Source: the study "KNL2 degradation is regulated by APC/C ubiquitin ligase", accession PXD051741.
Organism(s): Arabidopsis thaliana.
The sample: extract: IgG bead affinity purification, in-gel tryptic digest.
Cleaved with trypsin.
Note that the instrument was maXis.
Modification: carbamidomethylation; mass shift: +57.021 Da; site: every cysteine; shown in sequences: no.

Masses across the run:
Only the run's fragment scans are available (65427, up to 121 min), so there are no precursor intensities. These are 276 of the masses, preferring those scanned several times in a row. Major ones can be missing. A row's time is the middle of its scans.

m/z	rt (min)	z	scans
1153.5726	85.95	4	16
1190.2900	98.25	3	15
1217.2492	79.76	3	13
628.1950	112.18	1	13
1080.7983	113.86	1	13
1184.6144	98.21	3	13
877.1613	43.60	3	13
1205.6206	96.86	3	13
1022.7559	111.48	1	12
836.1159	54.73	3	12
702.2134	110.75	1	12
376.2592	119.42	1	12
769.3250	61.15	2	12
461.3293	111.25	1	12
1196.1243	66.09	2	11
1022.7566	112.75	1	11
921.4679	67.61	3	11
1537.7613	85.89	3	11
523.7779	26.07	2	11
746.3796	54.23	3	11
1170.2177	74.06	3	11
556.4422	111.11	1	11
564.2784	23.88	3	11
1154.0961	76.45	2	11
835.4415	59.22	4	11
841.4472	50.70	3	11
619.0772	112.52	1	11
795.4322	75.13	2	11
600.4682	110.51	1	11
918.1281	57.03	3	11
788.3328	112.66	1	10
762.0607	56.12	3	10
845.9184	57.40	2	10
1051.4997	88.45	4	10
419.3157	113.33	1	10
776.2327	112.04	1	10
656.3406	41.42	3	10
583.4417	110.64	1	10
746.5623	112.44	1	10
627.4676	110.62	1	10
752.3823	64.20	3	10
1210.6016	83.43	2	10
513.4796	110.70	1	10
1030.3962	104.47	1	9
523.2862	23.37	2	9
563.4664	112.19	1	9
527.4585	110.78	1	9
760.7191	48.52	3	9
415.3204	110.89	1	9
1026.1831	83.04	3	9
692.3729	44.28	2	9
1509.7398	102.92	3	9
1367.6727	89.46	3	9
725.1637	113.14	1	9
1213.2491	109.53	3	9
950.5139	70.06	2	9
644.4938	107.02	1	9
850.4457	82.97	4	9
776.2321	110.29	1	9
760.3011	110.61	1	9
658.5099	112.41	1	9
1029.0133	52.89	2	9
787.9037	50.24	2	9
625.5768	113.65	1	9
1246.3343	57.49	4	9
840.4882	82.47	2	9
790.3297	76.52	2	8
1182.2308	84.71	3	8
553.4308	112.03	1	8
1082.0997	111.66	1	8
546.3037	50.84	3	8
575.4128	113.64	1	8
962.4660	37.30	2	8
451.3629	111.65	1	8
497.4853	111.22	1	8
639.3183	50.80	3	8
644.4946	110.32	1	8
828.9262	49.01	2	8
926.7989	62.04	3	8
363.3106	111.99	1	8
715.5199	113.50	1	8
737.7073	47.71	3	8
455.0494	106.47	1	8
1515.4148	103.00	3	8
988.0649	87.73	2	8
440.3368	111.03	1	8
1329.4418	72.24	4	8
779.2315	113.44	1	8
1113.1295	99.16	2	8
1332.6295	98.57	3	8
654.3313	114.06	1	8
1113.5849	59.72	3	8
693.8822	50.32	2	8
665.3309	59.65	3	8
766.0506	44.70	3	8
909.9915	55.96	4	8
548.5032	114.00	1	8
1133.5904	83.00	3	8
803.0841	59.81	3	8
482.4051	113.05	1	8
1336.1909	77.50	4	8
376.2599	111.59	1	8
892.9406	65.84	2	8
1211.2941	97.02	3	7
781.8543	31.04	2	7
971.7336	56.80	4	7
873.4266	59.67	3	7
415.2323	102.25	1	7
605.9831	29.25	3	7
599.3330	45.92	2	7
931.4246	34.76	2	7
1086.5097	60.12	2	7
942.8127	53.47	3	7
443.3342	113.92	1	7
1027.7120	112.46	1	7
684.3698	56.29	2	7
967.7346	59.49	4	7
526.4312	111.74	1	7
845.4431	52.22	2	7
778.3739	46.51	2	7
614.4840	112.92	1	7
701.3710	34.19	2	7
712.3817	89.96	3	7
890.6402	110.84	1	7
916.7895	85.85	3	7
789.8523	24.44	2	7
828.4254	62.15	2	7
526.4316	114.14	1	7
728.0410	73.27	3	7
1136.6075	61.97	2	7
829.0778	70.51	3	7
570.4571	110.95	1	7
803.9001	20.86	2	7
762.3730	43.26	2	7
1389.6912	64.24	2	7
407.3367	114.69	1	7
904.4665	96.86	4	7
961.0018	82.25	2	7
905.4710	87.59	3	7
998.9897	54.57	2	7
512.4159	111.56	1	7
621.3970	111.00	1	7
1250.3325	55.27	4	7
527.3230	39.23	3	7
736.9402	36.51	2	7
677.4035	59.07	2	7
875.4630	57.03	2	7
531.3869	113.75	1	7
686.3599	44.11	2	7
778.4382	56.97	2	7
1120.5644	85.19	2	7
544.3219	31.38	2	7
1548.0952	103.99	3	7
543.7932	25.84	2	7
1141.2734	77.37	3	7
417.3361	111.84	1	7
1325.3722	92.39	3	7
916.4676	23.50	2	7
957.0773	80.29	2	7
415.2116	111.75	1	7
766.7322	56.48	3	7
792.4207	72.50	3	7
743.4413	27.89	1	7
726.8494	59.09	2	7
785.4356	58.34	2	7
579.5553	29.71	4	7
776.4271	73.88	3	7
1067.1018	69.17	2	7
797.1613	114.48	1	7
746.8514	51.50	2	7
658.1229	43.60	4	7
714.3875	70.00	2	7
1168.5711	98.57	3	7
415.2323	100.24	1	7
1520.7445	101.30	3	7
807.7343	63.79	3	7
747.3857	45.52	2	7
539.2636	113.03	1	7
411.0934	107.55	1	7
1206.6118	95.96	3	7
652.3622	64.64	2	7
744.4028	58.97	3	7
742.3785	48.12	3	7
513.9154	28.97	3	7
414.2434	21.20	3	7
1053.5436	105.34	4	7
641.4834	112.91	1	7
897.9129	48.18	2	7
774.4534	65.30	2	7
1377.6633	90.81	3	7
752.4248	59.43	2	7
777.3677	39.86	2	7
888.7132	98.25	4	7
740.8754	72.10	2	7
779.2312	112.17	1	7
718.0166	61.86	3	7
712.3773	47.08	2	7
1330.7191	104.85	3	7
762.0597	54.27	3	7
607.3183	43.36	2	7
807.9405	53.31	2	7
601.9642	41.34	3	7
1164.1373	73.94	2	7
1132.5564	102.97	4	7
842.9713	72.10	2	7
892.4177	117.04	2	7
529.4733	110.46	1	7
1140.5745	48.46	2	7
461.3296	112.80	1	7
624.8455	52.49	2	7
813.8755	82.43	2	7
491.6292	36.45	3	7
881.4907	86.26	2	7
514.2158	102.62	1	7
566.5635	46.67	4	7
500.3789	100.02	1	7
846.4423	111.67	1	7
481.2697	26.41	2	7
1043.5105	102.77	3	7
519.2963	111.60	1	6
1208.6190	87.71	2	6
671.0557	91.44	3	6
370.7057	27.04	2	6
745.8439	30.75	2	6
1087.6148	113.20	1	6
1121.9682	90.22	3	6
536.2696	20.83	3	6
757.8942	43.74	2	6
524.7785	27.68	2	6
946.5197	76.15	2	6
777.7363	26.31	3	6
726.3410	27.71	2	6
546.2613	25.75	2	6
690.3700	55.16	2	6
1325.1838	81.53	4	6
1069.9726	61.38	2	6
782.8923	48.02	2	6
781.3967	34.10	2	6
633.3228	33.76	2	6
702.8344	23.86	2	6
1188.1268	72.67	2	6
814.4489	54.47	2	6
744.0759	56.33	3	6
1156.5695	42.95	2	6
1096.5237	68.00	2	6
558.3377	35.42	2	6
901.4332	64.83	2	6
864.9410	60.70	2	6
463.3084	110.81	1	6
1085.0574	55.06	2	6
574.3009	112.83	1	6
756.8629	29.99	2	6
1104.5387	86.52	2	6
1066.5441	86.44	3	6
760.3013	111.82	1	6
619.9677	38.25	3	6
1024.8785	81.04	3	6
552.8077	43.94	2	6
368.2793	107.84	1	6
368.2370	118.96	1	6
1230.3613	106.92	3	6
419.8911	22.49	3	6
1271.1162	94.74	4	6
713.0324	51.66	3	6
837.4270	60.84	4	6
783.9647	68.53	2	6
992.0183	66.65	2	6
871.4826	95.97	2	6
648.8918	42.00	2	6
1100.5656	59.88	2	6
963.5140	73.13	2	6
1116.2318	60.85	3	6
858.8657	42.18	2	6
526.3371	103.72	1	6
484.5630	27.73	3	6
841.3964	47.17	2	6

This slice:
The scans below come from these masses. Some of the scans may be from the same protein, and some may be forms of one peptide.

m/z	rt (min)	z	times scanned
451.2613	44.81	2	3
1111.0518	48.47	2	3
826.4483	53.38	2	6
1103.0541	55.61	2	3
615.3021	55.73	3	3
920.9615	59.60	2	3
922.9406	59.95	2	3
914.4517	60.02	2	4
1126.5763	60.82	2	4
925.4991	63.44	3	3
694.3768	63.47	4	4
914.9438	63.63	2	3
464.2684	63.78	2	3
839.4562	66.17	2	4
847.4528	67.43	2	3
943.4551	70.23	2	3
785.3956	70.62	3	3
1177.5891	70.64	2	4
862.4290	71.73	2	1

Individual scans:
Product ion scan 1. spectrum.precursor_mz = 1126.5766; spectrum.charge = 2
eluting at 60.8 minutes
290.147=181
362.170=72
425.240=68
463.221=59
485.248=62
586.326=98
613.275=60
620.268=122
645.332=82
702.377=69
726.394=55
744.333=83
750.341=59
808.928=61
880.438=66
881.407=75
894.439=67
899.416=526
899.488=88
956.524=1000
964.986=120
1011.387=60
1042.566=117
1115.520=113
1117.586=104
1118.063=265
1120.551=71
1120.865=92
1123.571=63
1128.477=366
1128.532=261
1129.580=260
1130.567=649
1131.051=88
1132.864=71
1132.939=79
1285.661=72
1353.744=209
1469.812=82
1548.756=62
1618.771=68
Call: GVNWASFHPTLPLIVSGADDR
Confidence: possible
Peaks accounted for: 290.147 y2, 620.268 y6, 645.332 b12-H2O(2+), 881.407 b8-H2O, 899.416 b8, 1042.566 y10, 1117.586 precursor-H2O(2+), 1118.063 precursor-NH3(2+), 1353.744 y13

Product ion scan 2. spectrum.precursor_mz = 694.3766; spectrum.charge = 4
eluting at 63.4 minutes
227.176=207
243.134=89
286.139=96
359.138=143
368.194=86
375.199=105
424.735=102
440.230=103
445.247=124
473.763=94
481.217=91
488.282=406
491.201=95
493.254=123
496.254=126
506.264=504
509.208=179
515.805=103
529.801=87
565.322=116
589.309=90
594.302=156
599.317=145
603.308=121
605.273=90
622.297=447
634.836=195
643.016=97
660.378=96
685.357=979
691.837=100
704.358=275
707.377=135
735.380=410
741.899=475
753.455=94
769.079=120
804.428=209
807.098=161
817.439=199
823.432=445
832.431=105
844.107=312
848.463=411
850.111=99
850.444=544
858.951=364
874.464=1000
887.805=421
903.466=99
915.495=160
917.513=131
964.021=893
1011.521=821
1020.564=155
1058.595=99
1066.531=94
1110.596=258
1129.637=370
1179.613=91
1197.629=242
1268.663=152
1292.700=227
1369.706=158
Call: ILENAGHLPLAYITASVHGLTDIAER
Confidence: confident
Peaks accounted for: 227.176 b2, 243.134 LE internal, 368.194 b7(2+), 375.199 y3, 424.735 b8(2+), 445.247 PLAY internal, 488.282 y4, 506.264 y9(2+), 529.801 b10(2+), 565.322 b11(2+), 599.317 y11(2+), 603.308 y5, 634.836 y12(2+), 643.016 y18(3+), 685.357 y13(2+), 704.358 y6, 735.380 b7, 741.899 y14(2+), 769.079 y22(3+), 807.098 y23(3+), 817.439 y7, 823.432 y15(2+), 848.463 b8, 850.111 y24(3+), 850.444 y16-NH3(2+), 858.951 y16(2+), 874.464 y8, 887.805 y25(3+), 915.495 y17(2+), 964.021 y18(2+), 1011.521 y9, 1020.564 y19(2+), 1058.595 b10, 1110.596 y10, 1129.637 b11, 1179.613 y11-H2O, 1197.629 y11, 1268.663 y12, 1292.700 b12, 1369.706 y13

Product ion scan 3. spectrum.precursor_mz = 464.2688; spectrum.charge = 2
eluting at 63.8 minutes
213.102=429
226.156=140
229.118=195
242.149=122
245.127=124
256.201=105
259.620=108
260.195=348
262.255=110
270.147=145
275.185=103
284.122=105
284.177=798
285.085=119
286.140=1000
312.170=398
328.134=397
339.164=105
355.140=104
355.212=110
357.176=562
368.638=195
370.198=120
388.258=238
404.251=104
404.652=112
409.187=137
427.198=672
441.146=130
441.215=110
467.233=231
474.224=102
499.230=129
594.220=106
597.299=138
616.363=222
Call: [+26.0157]-VWDIGALK
Confidence: probable
Peaks accounted for: 242.149 IGA internal, 260.195 y2, 284.177 a2, 286.140 DIG internal, 312.170 b2, 357.176 DIGA internal, 388.258 y4, 409.187 b3-H2O, 427.198 b3, 597.299 b5, 616.363 y6

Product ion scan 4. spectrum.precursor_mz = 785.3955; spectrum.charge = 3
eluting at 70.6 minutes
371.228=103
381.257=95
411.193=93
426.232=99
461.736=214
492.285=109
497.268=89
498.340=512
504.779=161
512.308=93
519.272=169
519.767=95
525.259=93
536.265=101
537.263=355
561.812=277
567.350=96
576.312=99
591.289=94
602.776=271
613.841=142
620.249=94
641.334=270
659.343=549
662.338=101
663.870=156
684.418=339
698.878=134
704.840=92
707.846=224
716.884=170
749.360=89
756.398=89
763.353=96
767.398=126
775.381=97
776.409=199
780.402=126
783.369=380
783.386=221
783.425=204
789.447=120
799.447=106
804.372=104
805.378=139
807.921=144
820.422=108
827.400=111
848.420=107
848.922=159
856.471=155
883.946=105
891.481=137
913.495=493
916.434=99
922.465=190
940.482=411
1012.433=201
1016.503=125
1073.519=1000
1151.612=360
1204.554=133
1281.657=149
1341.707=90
Call: TPSLLM[+15.9949]PPSPIMCGGDWPLLR
Confidence: confident
Peaks accounted for: 498.340 y4, 512.308 b5, 537.263 y9(2+), 641.334 b6-H2O, 659.343 b6, 684.418 y5, 707.846 y12(2+), 756.398 b7, 789.447 b8-CH4SO, 799.447 y6, 848.420 y15(2+), 848.922 y15(2+) iso1, 856.471 y7, 913.495 y8, 922.465 b9-H2O, 940.482 b9, 1073.519 y9, 1204.554 y10, 1281.657 b12

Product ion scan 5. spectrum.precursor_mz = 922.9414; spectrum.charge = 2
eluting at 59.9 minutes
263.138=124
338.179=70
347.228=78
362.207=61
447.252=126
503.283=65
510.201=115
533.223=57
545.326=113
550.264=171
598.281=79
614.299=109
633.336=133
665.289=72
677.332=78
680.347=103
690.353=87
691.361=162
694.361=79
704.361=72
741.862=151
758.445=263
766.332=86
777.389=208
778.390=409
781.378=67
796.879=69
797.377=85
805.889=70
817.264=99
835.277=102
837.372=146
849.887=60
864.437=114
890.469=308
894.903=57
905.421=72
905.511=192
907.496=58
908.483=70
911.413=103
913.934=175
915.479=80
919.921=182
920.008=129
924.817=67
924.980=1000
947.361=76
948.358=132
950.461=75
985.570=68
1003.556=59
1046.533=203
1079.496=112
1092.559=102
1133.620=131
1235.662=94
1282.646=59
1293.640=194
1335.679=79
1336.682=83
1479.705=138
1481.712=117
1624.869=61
Call: FSQM[+15.9949]N[+0.9840]SDLFGGVDAIVK
Confidence: probable
Peaks accounted for: 510.201 b4, 545.326 y5, 741.862 y14(2+), 758.445 y8, 796.879 y15-H2O(2+), 797.377 y15-NH3(2+), 805.889 y15(2+), 905.511 y9, 913.934 precursor-H2O(2+), 1133.620 y11, 1335.679 y13, 1336.682 y13 iso1

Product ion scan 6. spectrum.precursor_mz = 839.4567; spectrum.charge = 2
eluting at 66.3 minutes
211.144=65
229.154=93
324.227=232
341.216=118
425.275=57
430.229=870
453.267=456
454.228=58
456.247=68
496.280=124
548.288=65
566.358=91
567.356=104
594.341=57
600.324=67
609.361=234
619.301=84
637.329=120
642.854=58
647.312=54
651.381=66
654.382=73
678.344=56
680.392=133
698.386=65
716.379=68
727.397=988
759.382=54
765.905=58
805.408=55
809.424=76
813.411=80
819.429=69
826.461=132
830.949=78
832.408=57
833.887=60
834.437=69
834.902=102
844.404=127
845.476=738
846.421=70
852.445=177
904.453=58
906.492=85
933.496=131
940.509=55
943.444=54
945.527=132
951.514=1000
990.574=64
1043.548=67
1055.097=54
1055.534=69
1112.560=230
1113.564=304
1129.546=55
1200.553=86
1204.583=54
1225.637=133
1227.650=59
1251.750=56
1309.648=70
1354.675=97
Call: [+26.0157]-LAIELGDNVPSLPEGK
Confidence: probable
Peaks accounted for: 211.144 b2, 324.227 b3, 425.275 a4, 430.229 y4, 453.267 b4, 566.358 b5, 727.397 y7, 826.461 y8, 830.949 precursor-NH3(2+), 834.437 b8-H2O, 852.445 b8, 933.496 b9-H2O, 940.509 y9, 951.514 b9, 1055.534 y10, 1112.560 y11, 1113.564 y11 iso1, 1225.637 y12, 1354.675 y13

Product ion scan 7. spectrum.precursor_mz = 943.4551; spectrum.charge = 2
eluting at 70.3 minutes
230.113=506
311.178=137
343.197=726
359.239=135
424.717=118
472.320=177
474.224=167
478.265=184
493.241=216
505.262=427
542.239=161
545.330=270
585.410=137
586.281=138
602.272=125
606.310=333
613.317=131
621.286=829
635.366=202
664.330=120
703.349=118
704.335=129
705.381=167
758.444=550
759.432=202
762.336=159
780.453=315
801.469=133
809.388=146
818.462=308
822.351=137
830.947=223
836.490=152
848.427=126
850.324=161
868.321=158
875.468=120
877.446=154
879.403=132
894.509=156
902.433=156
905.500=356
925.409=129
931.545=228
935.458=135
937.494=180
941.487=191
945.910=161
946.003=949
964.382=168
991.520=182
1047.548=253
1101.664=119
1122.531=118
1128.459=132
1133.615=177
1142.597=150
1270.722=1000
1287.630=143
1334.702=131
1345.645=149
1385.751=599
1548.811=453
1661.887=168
Call: [+42.0106]-FSQM[+15.9949]NSDLFGGVDAIVK
Confidence: unlikely
Peaks accounted for: 545.330 y5, 758.444 y8, 868.321 b7, 905.500 y9, 964.382 b8-NH3, 1128.459 b9, 1133.615 y11, 1334.702 y13

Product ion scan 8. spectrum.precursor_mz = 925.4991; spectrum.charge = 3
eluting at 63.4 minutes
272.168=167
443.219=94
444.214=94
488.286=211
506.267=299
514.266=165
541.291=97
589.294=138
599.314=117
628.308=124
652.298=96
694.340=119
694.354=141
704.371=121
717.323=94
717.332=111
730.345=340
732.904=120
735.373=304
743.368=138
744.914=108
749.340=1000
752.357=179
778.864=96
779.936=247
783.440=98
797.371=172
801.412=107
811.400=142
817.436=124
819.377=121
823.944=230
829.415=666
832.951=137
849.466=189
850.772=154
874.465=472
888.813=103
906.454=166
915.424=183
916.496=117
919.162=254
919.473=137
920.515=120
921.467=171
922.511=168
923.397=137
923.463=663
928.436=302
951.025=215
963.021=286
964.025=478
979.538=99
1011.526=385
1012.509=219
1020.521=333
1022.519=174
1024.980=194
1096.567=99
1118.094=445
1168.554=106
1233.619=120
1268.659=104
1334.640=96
Same neutral mass as scan 2, in a different charge state and at about the same time. The peaks in common include that scan's y6, y7, y8, y9, y9(2+), y11(2+), y12 and y18(2+).
Call: ILENAGHLPLAYITASVHGLTDIAER
Confidence: probable
Peaks accounted for: 488.286 y4, 506.267 y9(2+), 541.291 b5, 599.314 y11(2+), 704.371 y6, 732.904 y14-H2O(2+), 735.373 b7, 744.914 b14-H2O(2+), 817.436 y7, 823.944 b16-H2O(2+), 832.951 b16(2+), 874.465 y8, 951.025 b18(2+), 964.025 y18(2+), 979.538 b19(2+), 1011.526 y9, 1268.659 y12

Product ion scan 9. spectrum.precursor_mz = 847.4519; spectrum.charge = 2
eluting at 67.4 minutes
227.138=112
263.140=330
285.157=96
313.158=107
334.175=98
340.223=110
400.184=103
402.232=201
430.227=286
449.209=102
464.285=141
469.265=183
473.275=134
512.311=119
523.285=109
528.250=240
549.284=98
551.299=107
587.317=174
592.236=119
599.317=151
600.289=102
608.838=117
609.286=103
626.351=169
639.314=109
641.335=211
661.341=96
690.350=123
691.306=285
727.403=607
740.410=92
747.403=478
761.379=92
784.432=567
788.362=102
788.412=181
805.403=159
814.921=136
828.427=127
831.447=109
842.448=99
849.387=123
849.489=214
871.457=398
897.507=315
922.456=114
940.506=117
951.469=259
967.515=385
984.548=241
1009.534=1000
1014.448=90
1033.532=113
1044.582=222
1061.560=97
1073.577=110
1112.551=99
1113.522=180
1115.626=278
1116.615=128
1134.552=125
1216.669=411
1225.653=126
Call: [+42.0106]-LAIELGDNVPSLPEGK
Confidence: unlikely
Peaks accounted for: 227.138 b2, 340.223 b3, 430.227 y4, 469.265 b4, 727.403 y7, 761.379 y15-NH3(2+), 940.506 y9, 967.515 b9, 1112.551 y11, 1134.552 b11-NH3, 1225.653 y12

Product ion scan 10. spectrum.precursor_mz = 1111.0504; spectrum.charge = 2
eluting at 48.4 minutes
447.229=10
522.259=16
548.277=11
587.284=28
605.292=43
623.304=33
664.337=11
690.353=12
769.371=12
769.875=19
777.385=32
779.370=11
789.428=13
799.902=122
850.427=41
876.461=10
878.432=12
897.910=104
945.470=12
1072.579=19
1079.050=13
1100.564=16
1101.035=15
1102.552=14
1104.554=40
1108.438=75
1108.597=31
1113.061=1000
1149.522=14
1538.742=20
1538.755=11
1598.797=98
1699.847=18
Call: SSTFVTPPQGM[+15.9949]PVSQIWSQK
Confidence: probable
Peaks accounted for: 522.259 b5, 548.277 y4, 605.292 b6-H2O, 623.304 b6, 789.428 y6, 799.902 y14(2+), 850.427 y15(2+), 876.461 y7, 945.470 b9, 1072.579 y9, 1079.050 precursor-CH4SO(2+), 1102.552 precursor-NH3(2+), 1149.522 b11, 1598.797 y14, 1699.847 y15

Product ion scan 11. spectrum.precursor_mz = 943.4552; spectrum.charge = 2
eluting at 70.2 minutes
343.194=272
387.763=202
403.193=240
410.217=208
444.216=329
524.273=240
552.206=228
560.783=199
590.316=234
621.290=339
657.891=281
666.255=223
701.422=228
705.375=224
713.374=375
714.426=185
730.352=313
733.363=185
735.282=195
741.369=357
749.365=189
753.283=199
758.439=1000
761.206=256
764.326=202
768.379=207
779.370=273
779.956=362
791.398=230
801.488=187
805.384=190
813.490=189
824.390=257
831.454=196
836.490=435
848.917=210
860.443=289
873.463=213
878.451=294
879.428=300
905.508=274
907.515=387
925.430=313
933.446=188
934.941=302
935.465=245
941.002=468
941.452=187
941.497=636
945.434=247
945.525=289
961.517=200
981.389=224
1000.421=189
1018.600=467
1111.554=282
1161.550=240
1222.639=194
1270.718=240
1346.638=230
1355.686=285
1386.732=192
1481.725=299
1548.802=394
Call: [+42.0106]-FSQM[+15.9949]NSDLFGGVDAIVK
Confidence: probable
Peaks accounted for: 552.206 b4, 666.255 b5, 701.422 y7, 735.282 b6-H2O, 741.369 y14(2+), 753.283 b6, 758.439 y8, 805.384 y15(2+), 848.917 y16(2+), 905.508 y9, 934.941 precursor-NH3(2+), 981.389 b8, 1018.600 y10, 1481.725 y14

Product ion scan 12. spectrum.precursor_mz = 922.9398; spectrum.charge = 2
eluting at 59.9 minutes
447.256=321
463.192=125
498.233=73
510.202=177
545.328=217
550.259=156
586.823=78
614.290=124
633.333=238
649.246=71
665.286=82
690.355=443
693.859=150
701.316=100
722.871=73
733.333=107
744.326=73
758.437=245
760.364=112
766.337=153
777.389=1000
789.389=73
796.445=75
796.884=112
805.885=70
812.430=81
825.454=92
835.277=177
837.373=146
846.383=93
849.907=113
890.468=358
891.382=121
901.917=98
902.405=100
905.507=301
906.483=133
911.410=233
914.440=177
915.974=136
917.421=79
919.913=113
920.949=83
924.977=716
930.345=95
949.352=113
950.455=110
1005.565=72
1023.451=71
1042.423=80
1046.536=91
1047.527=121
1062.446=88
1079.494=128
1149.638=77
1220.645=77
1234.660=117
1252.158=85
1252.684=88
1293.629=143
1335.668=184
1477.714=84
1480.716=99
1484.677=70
Same precursor as scan 5 and at about the same time. The peaks in common include that scan's b4, y5, y8, y9, y13 and y15(2+).
Call: FSQM[+15.9949]N[+0.9840]SDLFGGVDAIVK
Confidence: probable
Peaks accounted for: 510.202 b4, 545.328 y5, 733.333 y14-NH3(2+), 758.437 y8, 796.884 y15-H2O(2+), 805.885 y15(2+), 905.507 y9, 1220.645 y12, 1335.668 y13

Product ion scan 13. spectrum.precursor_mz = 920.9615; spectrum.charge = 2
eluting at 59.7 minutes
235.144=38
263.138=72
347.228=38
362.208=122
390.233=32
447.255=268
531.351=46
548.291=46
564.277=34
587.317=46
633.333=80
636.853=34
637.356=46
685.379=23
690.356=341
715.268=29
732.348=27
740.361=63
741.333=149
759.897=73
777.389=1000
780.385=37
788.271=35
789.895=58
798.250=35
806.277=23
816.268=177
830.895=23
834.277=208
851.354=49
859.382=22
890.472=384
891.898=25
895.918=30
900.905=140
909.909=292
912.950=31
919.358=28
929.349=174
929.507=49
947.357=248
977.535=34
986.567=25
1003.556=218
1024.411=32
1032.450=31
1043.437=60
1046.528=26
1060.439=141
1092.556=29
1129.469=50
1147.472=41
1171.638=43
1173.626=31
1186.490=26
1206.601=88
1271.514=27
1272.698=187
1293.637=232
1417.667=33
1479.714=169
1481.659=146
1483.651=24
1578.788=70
Call: YVVWSNDMESVALLSK
Confidence: confident
Peaks accounted for: 235.144 a2, 263.138 b2, 347.228 y3, 362.208 b3, 531.351 y5, 548.291 b4, 740.361 y13(2+), 789.895 y14(2+), 977.535 y9, 1092.556 y10, 1206.601 y11, 1293.637 y12, 1479.714 y13, 1578.788 y14

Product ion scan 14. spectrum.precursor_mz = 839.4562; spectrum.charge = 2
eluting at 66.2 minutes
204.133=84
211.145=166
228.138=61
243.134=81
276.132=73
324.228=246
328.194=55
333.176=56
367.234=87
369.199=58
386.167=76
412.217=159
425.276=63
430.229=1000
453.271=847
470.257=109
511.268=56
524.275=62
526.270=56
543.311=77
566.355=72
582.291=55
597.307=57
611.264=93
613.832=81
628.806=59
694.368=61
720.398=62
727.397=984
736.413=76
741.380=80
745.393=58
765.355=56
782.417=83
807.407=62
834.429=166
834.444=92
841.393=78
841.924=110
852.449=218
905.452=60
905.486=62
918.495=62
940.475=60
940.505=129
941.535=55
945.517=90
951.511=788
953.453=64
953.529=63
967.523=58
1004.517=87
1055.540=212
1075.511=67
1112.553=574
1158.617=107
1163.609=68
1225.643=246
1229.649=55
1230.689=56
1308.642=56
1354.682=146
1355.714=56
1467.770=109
Same precursor as scan 6 and at about the same time. The peaks in common include scan 6's b9, y4, y7, y9, y10, y11, y12 and y13.
Call: [+26.0157]-LAIELGDNVPSLPEGK
Confidence: probable
Peaks accounted for: 204.133 y2, 211.145 b2, 243.134 IE internal, 324.228 b3, 333.176 y3, 386.167 GDNV internal, 412.217 y4-H2O, 425.276 a4, 430.229 y4, 453.271 b4, 543.311 y5, 566.355 b5, 720.398 b7-H2O, 727.397 y7, 834.429 b8-H2O, 852.449 b8, 940.505 y9, 951.511 b9, 1055.540 y10, 1112.553 y11, 1225.643 y12, 1230.689 b12-H2O, 1354.682 y13, 1467.770 y14

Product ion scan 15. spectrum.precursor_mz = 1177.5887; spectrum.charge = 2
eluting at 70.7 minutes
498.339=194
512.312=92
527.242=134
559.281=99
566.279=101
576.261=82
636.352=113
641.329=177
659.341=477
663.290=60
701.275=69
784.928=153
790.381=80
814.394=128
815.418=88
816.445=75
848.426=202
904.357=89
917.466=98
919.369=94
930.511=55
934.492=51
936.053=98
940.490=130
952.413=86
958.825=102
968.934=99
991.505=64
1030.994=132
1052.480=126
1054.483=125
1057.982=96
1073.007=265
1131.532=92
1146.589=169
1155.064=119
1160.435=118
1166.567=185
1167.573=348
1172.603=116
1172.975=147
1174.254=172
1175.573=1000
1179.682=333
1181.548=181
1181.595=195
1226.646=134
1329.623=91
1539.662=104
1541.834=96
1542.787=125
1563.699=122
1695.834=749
The same neutral mass as scan 4, in a different charge state and at about the same time. The peaks in common include that scan's b5, b6, b9, y4 and y15(2+).
Call: TPSLLM[+15.9949]PPSPIMCGGDWPLLR
Confidence: possible
Peaks accounted for: 498.339 y4, 512.312 b5, 641.329 b6-H2O, 659.341 b6, 848.426 y15(2+), 940.490 b9, 1695.834 y15

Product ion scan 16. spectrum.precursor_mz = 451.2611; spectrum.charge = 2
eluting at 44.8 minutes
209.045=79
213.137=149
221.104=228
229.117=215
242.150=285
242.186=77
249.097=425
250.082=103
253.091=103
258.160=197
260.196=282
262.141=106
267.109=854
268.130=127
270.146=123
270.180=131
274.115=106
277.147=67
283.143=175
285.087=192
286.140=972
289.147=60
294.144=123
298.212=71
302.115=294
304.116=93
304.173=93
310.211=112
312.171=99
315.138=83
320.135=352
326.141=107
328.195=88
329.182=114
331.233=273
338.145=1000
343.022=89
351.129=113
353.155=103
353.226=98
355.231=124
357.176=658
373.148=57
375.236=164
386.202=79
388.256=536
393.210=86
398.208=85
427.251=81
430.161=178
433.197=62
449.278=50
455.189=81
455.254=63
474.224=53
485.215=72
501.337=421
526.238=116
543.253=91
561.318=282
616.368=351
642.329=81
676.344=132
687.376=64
Compared with scan 3, the neutral mass is about 26.02 Da lighter. Shared peaks include scan 3's y2, y4 and y6.
Call: VWDIGALK
Confidence: confident
Peaks accounted for: 242.186 y2-H2O, 258.160 a2, 260.196 y2, 331.233 y3, 388.256 y4, 393.210 y7-NH3(2+), 501.337 y5, 616.368 y6, 642.329 b6

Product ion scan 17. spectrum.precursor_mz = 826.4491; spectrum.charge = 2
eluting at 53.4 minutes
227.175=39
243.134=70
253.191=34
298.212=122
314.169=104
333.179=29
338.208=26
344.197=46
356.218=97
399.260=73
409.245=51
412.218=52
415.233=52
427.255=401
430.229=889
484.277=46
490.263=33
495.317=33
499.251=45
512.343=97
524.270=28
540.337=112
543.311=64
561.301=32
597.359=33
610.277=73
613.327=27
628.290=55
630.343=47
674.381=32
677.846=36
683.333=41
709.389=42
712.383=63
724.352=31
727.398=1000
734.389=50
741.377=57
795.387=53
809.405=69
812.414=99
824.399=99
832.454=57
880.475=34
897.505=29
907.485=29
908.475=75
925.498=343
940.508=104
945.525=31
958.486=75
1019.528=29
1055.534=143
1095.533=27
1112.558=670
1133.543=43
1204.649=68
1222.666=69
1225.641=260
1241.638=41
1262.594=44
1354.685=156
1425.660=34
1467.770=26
Against scan 14, the neutral mass is about 26.01 Da lighter. Recurring here: scan 14's y5, y7, y9, y10, y11, y12, y13 and y14. Moved by the same mass: that scan's b3 to 298.212, b4 to 427.255, b5 to 540.337, b9 to 925.498.
Call: LAIELGDNVPSLPEGK
Confidence: confident
Peaks accounted for: 243.134 IE internal, 298.212 b3, 314.169 AIE internal, 333.179 y3, 338.208 IEL-H2O internal, 356.218 IEL internal, 399.260 a4, 409.245 b4-H2O, 412.218 y4-H2O, 427.255 b4, 430.229 y4, 512.343 a5, 524.270 PSLPE internal, 540.337 b5, 543.311 y5, 597.359 b6, 613.327 y12(2+), 630.343 y6, 677.846 y13(2+), 709.389 y7-H2O, 712.383 b7, 727.398 y7, 734.389 y14(2+), 809.405 b8-NH3, 897.505 a9, 907.485 b9-H2O, 908.475 b9-NH3, 925.498 b9, 940.508 y9, 1055.534 y10, 1095.533 y11-NH3, 1112.558 y11, 1204.649 b12-H2O, 1222.666 b12, 1225.641 y12, 1354.685 y13, 1467.770 y14

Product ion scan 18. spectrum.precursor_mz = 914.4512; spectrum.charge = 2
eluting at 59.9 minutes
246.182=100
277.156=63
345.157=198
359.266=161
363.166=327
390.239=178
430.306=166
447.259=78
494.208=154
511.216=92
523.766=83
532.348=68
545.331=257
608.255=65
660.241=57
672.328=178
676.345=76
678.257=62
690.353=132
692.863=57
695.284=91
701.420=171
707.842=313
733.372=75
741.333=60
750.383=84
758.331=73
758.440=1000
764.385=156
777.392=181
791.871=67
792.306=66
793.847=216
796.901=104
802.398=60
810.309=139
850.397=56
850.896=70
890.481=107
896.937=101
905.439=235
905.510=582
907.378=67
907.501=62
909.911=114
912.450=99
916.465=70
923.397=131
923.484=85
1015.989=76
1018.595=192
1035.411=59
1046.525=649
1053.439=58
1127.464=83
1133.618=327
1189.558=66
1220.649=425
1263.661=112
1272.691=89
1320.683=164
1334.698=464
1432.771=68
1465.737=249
Compared with scan 12, this peptide measures about 16.98 Da lighter. Recurring here: scan 12's y5, y8, y9 and y12.
Call: FSQMNSDLFGGVDAIVK
Confidence: confident
Peaks accounted for: 246.182 y2, 345.157 b3-H2O, 359.266 y3, 363.166 b3, 430.306 y4, 494.208 b4, 545.331 y5, 608.255 b5, 678.257 b6-NH3, 695.284 b6, 701.420 y7, 733.372 y14(2+), 758.440 y8, 792.306 b7-H2O, 810.309 b7, 905.439 precursor-H2O(2+), 905.510 y9, 923.397 b8, 1018.595 y10, 1053.439 b9-NH3, 1133.618 y11, 1220.649 y12, 1334.698 y13, 1465.737 y14

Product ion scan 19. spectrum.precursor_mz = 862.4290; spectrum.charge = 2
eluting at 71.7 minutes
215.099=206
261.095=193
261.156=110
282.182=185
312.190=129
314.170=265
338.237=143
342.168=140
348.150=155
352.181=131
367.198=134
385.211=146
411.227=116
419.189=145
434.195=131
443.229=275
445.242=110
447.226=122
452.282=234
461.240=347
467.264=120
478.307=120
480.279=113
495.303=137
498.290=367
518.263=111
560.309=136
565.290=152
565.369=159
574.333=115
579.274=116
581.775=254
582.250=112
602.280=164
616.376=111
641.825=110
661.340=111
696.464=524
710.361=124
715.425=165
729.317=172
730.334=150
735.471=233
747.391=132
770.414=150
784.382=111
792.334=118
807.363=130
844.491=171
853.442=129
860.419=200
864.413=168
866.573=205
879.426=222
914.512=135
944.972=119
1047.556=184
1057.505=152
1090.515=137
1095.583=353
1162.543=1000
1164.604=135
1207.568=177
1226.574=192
Call: SSLPIPTDAIFYAGTGN
Confidence: probable
Peaks accounted for: 348.150 y4, 367.198 b4-H2O, 385.211 b4, 419.189 y5, 480.279 b5-H2O, 498.290 b5, 582.250 y6, 729.317 y7, 1226.574 y12

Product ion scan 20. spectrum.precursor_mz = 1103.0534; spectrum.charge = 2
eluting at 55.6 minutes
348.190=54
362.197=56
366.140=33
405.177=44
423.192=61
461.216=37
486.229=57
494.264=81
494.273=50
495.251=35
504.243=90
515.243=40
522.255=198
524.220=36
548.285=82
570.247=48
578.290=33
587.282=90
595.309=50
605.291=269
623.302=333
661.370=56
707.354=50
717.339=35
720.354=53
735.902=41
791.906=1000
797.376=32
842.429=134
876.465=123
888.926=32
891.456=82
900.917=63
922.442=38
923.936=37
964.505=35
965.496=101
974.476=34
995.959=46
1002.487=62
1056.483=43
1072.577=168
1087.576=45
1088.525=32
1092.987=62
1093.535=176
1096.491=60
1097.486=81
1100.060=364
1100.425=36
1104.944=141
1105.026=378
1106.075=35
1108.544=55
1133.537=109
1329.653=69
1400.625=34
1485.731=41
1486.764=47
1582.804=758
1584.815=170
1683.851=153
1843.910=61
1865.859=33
Relative to scan 10, the neutral mass is about 15.99 Da lighter. Shared peaks include that scan's b5, b6, y4, y7 and y9. Moved by the same mass, divided by the ion's charge: scan 10's b11 to 1133.537, y14 to 1582.804, y14(2+) to 791.906, y15 to 1683.851, y15(2+) to 842.429.
Call: SSTFVTPPQGMPVSQIWSQK
Confidence: confident
Peaks accounted for: 348.190 TFV internal, 362.197 y3, 405.177 b4-H2O, 423.192 b4, 494.264 a5, 504.243 b5-H2O, 522.255 b5, 548.285 y4, 595.309 a6, 605.291 b6-H2O, 623.302 b6, 661.370 y5, 720.354 b7, 791.906 y14(2+), 842.429 y15(2+), 876.465 y7, 965.496 y17(2+), 1002.487 b10, 1072.577 y9, 1133.537 b11, 1329.653 b13, 1485.731 y13, 1582.804 y14, 1683.851 y15, 1843.910 b17

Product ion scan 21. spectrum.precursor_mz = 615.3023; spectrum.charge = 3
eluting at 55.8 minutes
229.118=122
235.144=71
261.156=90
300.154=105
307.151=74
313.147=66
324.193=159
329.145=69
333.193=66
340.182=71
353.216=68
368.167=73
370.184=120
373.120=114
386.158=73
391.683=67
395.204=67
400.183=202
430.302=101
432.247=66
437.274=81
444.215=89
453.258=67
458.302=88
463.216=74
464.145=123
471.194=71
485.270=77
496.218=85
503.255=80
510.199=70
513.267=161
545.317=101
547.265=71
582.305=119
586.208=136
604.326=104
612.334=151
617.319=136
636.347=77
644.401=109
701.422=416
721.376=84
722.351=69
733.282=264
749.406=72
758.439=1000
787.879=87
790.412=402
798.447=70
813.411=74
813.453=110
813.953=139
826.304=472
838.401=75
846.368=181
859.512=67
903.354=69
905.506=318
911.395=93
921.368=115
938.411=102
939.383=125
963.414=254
Relative to scan 12, this peptide measures about 0.98 Da lighter. Recurring here: that scan's b4, y8 and y9.
Call: FSQM[+15.9949]NSDLFGGVDAIVK
Confidence: probable
Peaks accounted for: 300.154 DAI internal, 329.145 GGVD internal, 430.302 y4, 453.258 y9(2+), 463.216 SDLF internal, 464.145 M[+15.9949]NSD internal, 510.199 b4, 644.401 y6, 701.422 y7, 758.439 y8, 826.304 b7, 905.506 y9, 911.395 a8, 921.368 b8-H2O, 939.383 b8

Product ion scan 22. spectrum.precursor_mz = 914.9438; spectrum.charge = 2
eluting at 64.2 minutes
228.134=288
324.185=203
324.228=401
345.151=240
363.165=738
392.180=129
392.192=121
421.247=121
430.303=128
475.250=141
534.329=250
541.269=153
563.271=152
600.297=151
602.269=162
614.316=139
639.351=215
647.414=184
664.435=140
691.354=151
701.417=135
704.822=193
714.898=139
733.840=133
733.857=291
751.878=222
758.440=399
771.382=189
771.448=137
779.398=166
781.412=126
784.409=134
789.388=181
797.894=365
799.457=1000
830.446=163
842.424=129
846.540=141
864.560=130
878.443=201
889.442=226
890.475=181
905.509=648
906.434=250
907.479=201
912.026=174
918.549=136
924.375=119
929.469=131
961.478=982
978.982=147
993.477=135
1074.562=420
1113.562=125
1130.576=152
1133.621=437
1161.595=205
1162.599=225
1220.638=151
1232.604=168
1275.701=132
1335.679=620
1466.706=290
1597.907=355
Against scan 18, this peptide measures about 0.99 Da heavier. The peaks in common include that scan's b3, y4, y7, y8, y9, y11 and y12. Shifted by that mass, divided by the ion's charge: that scan's b8 to 924.375, y13 to 1335.679, y14 to 1466.706, y14(2+) to 733.857.
Call: FSQMN[+0.9840]SDLFGGVDAIVK
Confidence: confident
Peaks accounted for: 345.151 b3-H2O, 363.165 b3, 430.303 y4, 701.417 y7, 733.857 y14(2+), 758.440 y8, 789.388 y15-NH3(2+), 797.894 y15(2+), 905.509 y9, 906.434 precursor-NH3(2+), 924.375 b8, 1133.621 y11, 1220.638 y12, 1335.679 y13, 1466.706 y14

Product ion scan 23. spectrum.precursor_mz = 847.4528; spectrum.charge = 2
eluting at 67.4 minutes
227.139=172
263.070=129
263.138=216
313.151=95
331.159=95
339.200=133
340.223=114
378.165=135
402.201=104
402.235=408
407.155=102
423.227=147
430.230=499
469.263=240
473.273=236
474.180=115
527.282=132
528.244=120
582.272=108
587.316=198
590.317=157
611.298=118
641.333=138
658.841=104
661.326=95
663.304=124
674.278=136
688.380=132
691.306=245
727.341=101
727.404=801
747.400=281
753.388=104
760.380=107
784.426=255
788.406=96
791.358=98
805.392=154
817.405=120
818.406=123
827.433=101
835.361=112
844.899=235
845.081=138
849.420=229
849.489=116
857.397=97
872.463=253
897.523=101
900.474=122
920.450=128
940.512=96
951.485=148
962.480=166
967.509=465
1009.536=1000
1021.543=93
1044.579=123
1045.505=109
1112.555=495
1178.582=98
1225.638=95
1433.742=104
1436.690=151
Call: [+42.0106]-LAIELGDNVPSLPEGK
Confidence: unlikely
Peaks accounted for: 227.139 b2, 340.223 b3, 430.230 y4, 469.263 b4, 727.404 y7, 940.512 y9, 967.509 b9, 1112.555 y11, 1225.638 y12

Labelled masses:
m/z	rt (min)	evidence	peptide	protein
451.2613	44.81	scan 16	VWDIGALK	At2g21390
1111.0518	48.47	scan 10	SSTFVTPPQGM[+15.9949]PVSQIWSQK	At2g21390
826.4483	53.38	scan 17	LAIELGDNVPSLPEGK	At2g21390
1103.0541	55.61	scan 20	SSTFVTPPQGMPVSQIWSQK	At2g21390
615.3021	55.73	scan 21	FSQM[+15.9949]NSDLFGGVDAIVK	At2g21390
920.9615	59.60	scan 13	YVVWSNDMESVALLSK	At2g21390
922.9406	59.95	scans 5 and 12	FSQM[+15.9949]N[+0.9840]SDLFGGVDAIVK	At2g21390
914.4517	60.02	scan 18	FSQMNSDLFGGVDAIVK	At2g21390
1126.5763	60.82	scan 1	GVNWASFHPTLPLIVSGADDR (uncertain)	At2g21390, if the peptide is right
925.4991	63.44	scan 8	ILENAGHLPLAYITASVHGLTDIAER	At2g21390
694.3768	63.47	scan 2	ILENAGHLPLAYITASVHGLTDIAER	At2g21390
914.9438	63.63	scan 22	FSQMN[+0.9840]SDLFGGVDAIVK	At2g21390
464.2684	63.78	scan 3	[+26.0157]-VWDIGALK	At2g21390
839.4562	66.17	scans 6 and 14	[+26.0157]-LAIELGDNVPSLPEGK	At2g21390
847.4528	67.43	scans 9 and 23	[+42.0106]-LAIELGDNVPSLPEGK (only a guess)	At2g21390, if the peptide is right
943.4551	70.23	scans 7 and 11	[+42.0106]-FSQM[+15.9949]NSDLFGGVDAIVK	At2g21390
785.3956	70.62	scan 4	TPSLLM[+15.9949]PPSPIMCGGDWPLLR	At2g21390
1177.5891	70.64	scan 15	TPSLLM[+15.9949]PPSPIMCGGDWPLLR (uncertain)	At2g21390, if the peptide is right
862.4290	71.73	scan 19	SSLPIPTDAIFYAGTGN	At2g21390

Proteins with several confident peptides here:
- Scans 2, 3, 4, 5, 6, 8, 10, 11, 12, 13, 14, 16, 17, 18, 19, 20, 21 and 22: 8 peptides of Coatomer subunit alpha-2 (At2g21390, Q9SJT9). These scans cover residues 161-168, 181-197, 449-465, 495-510, 750-812 and 899-918 of its 1218 residues. Scans 1, 7, 9, 15 and 23 may belong here too.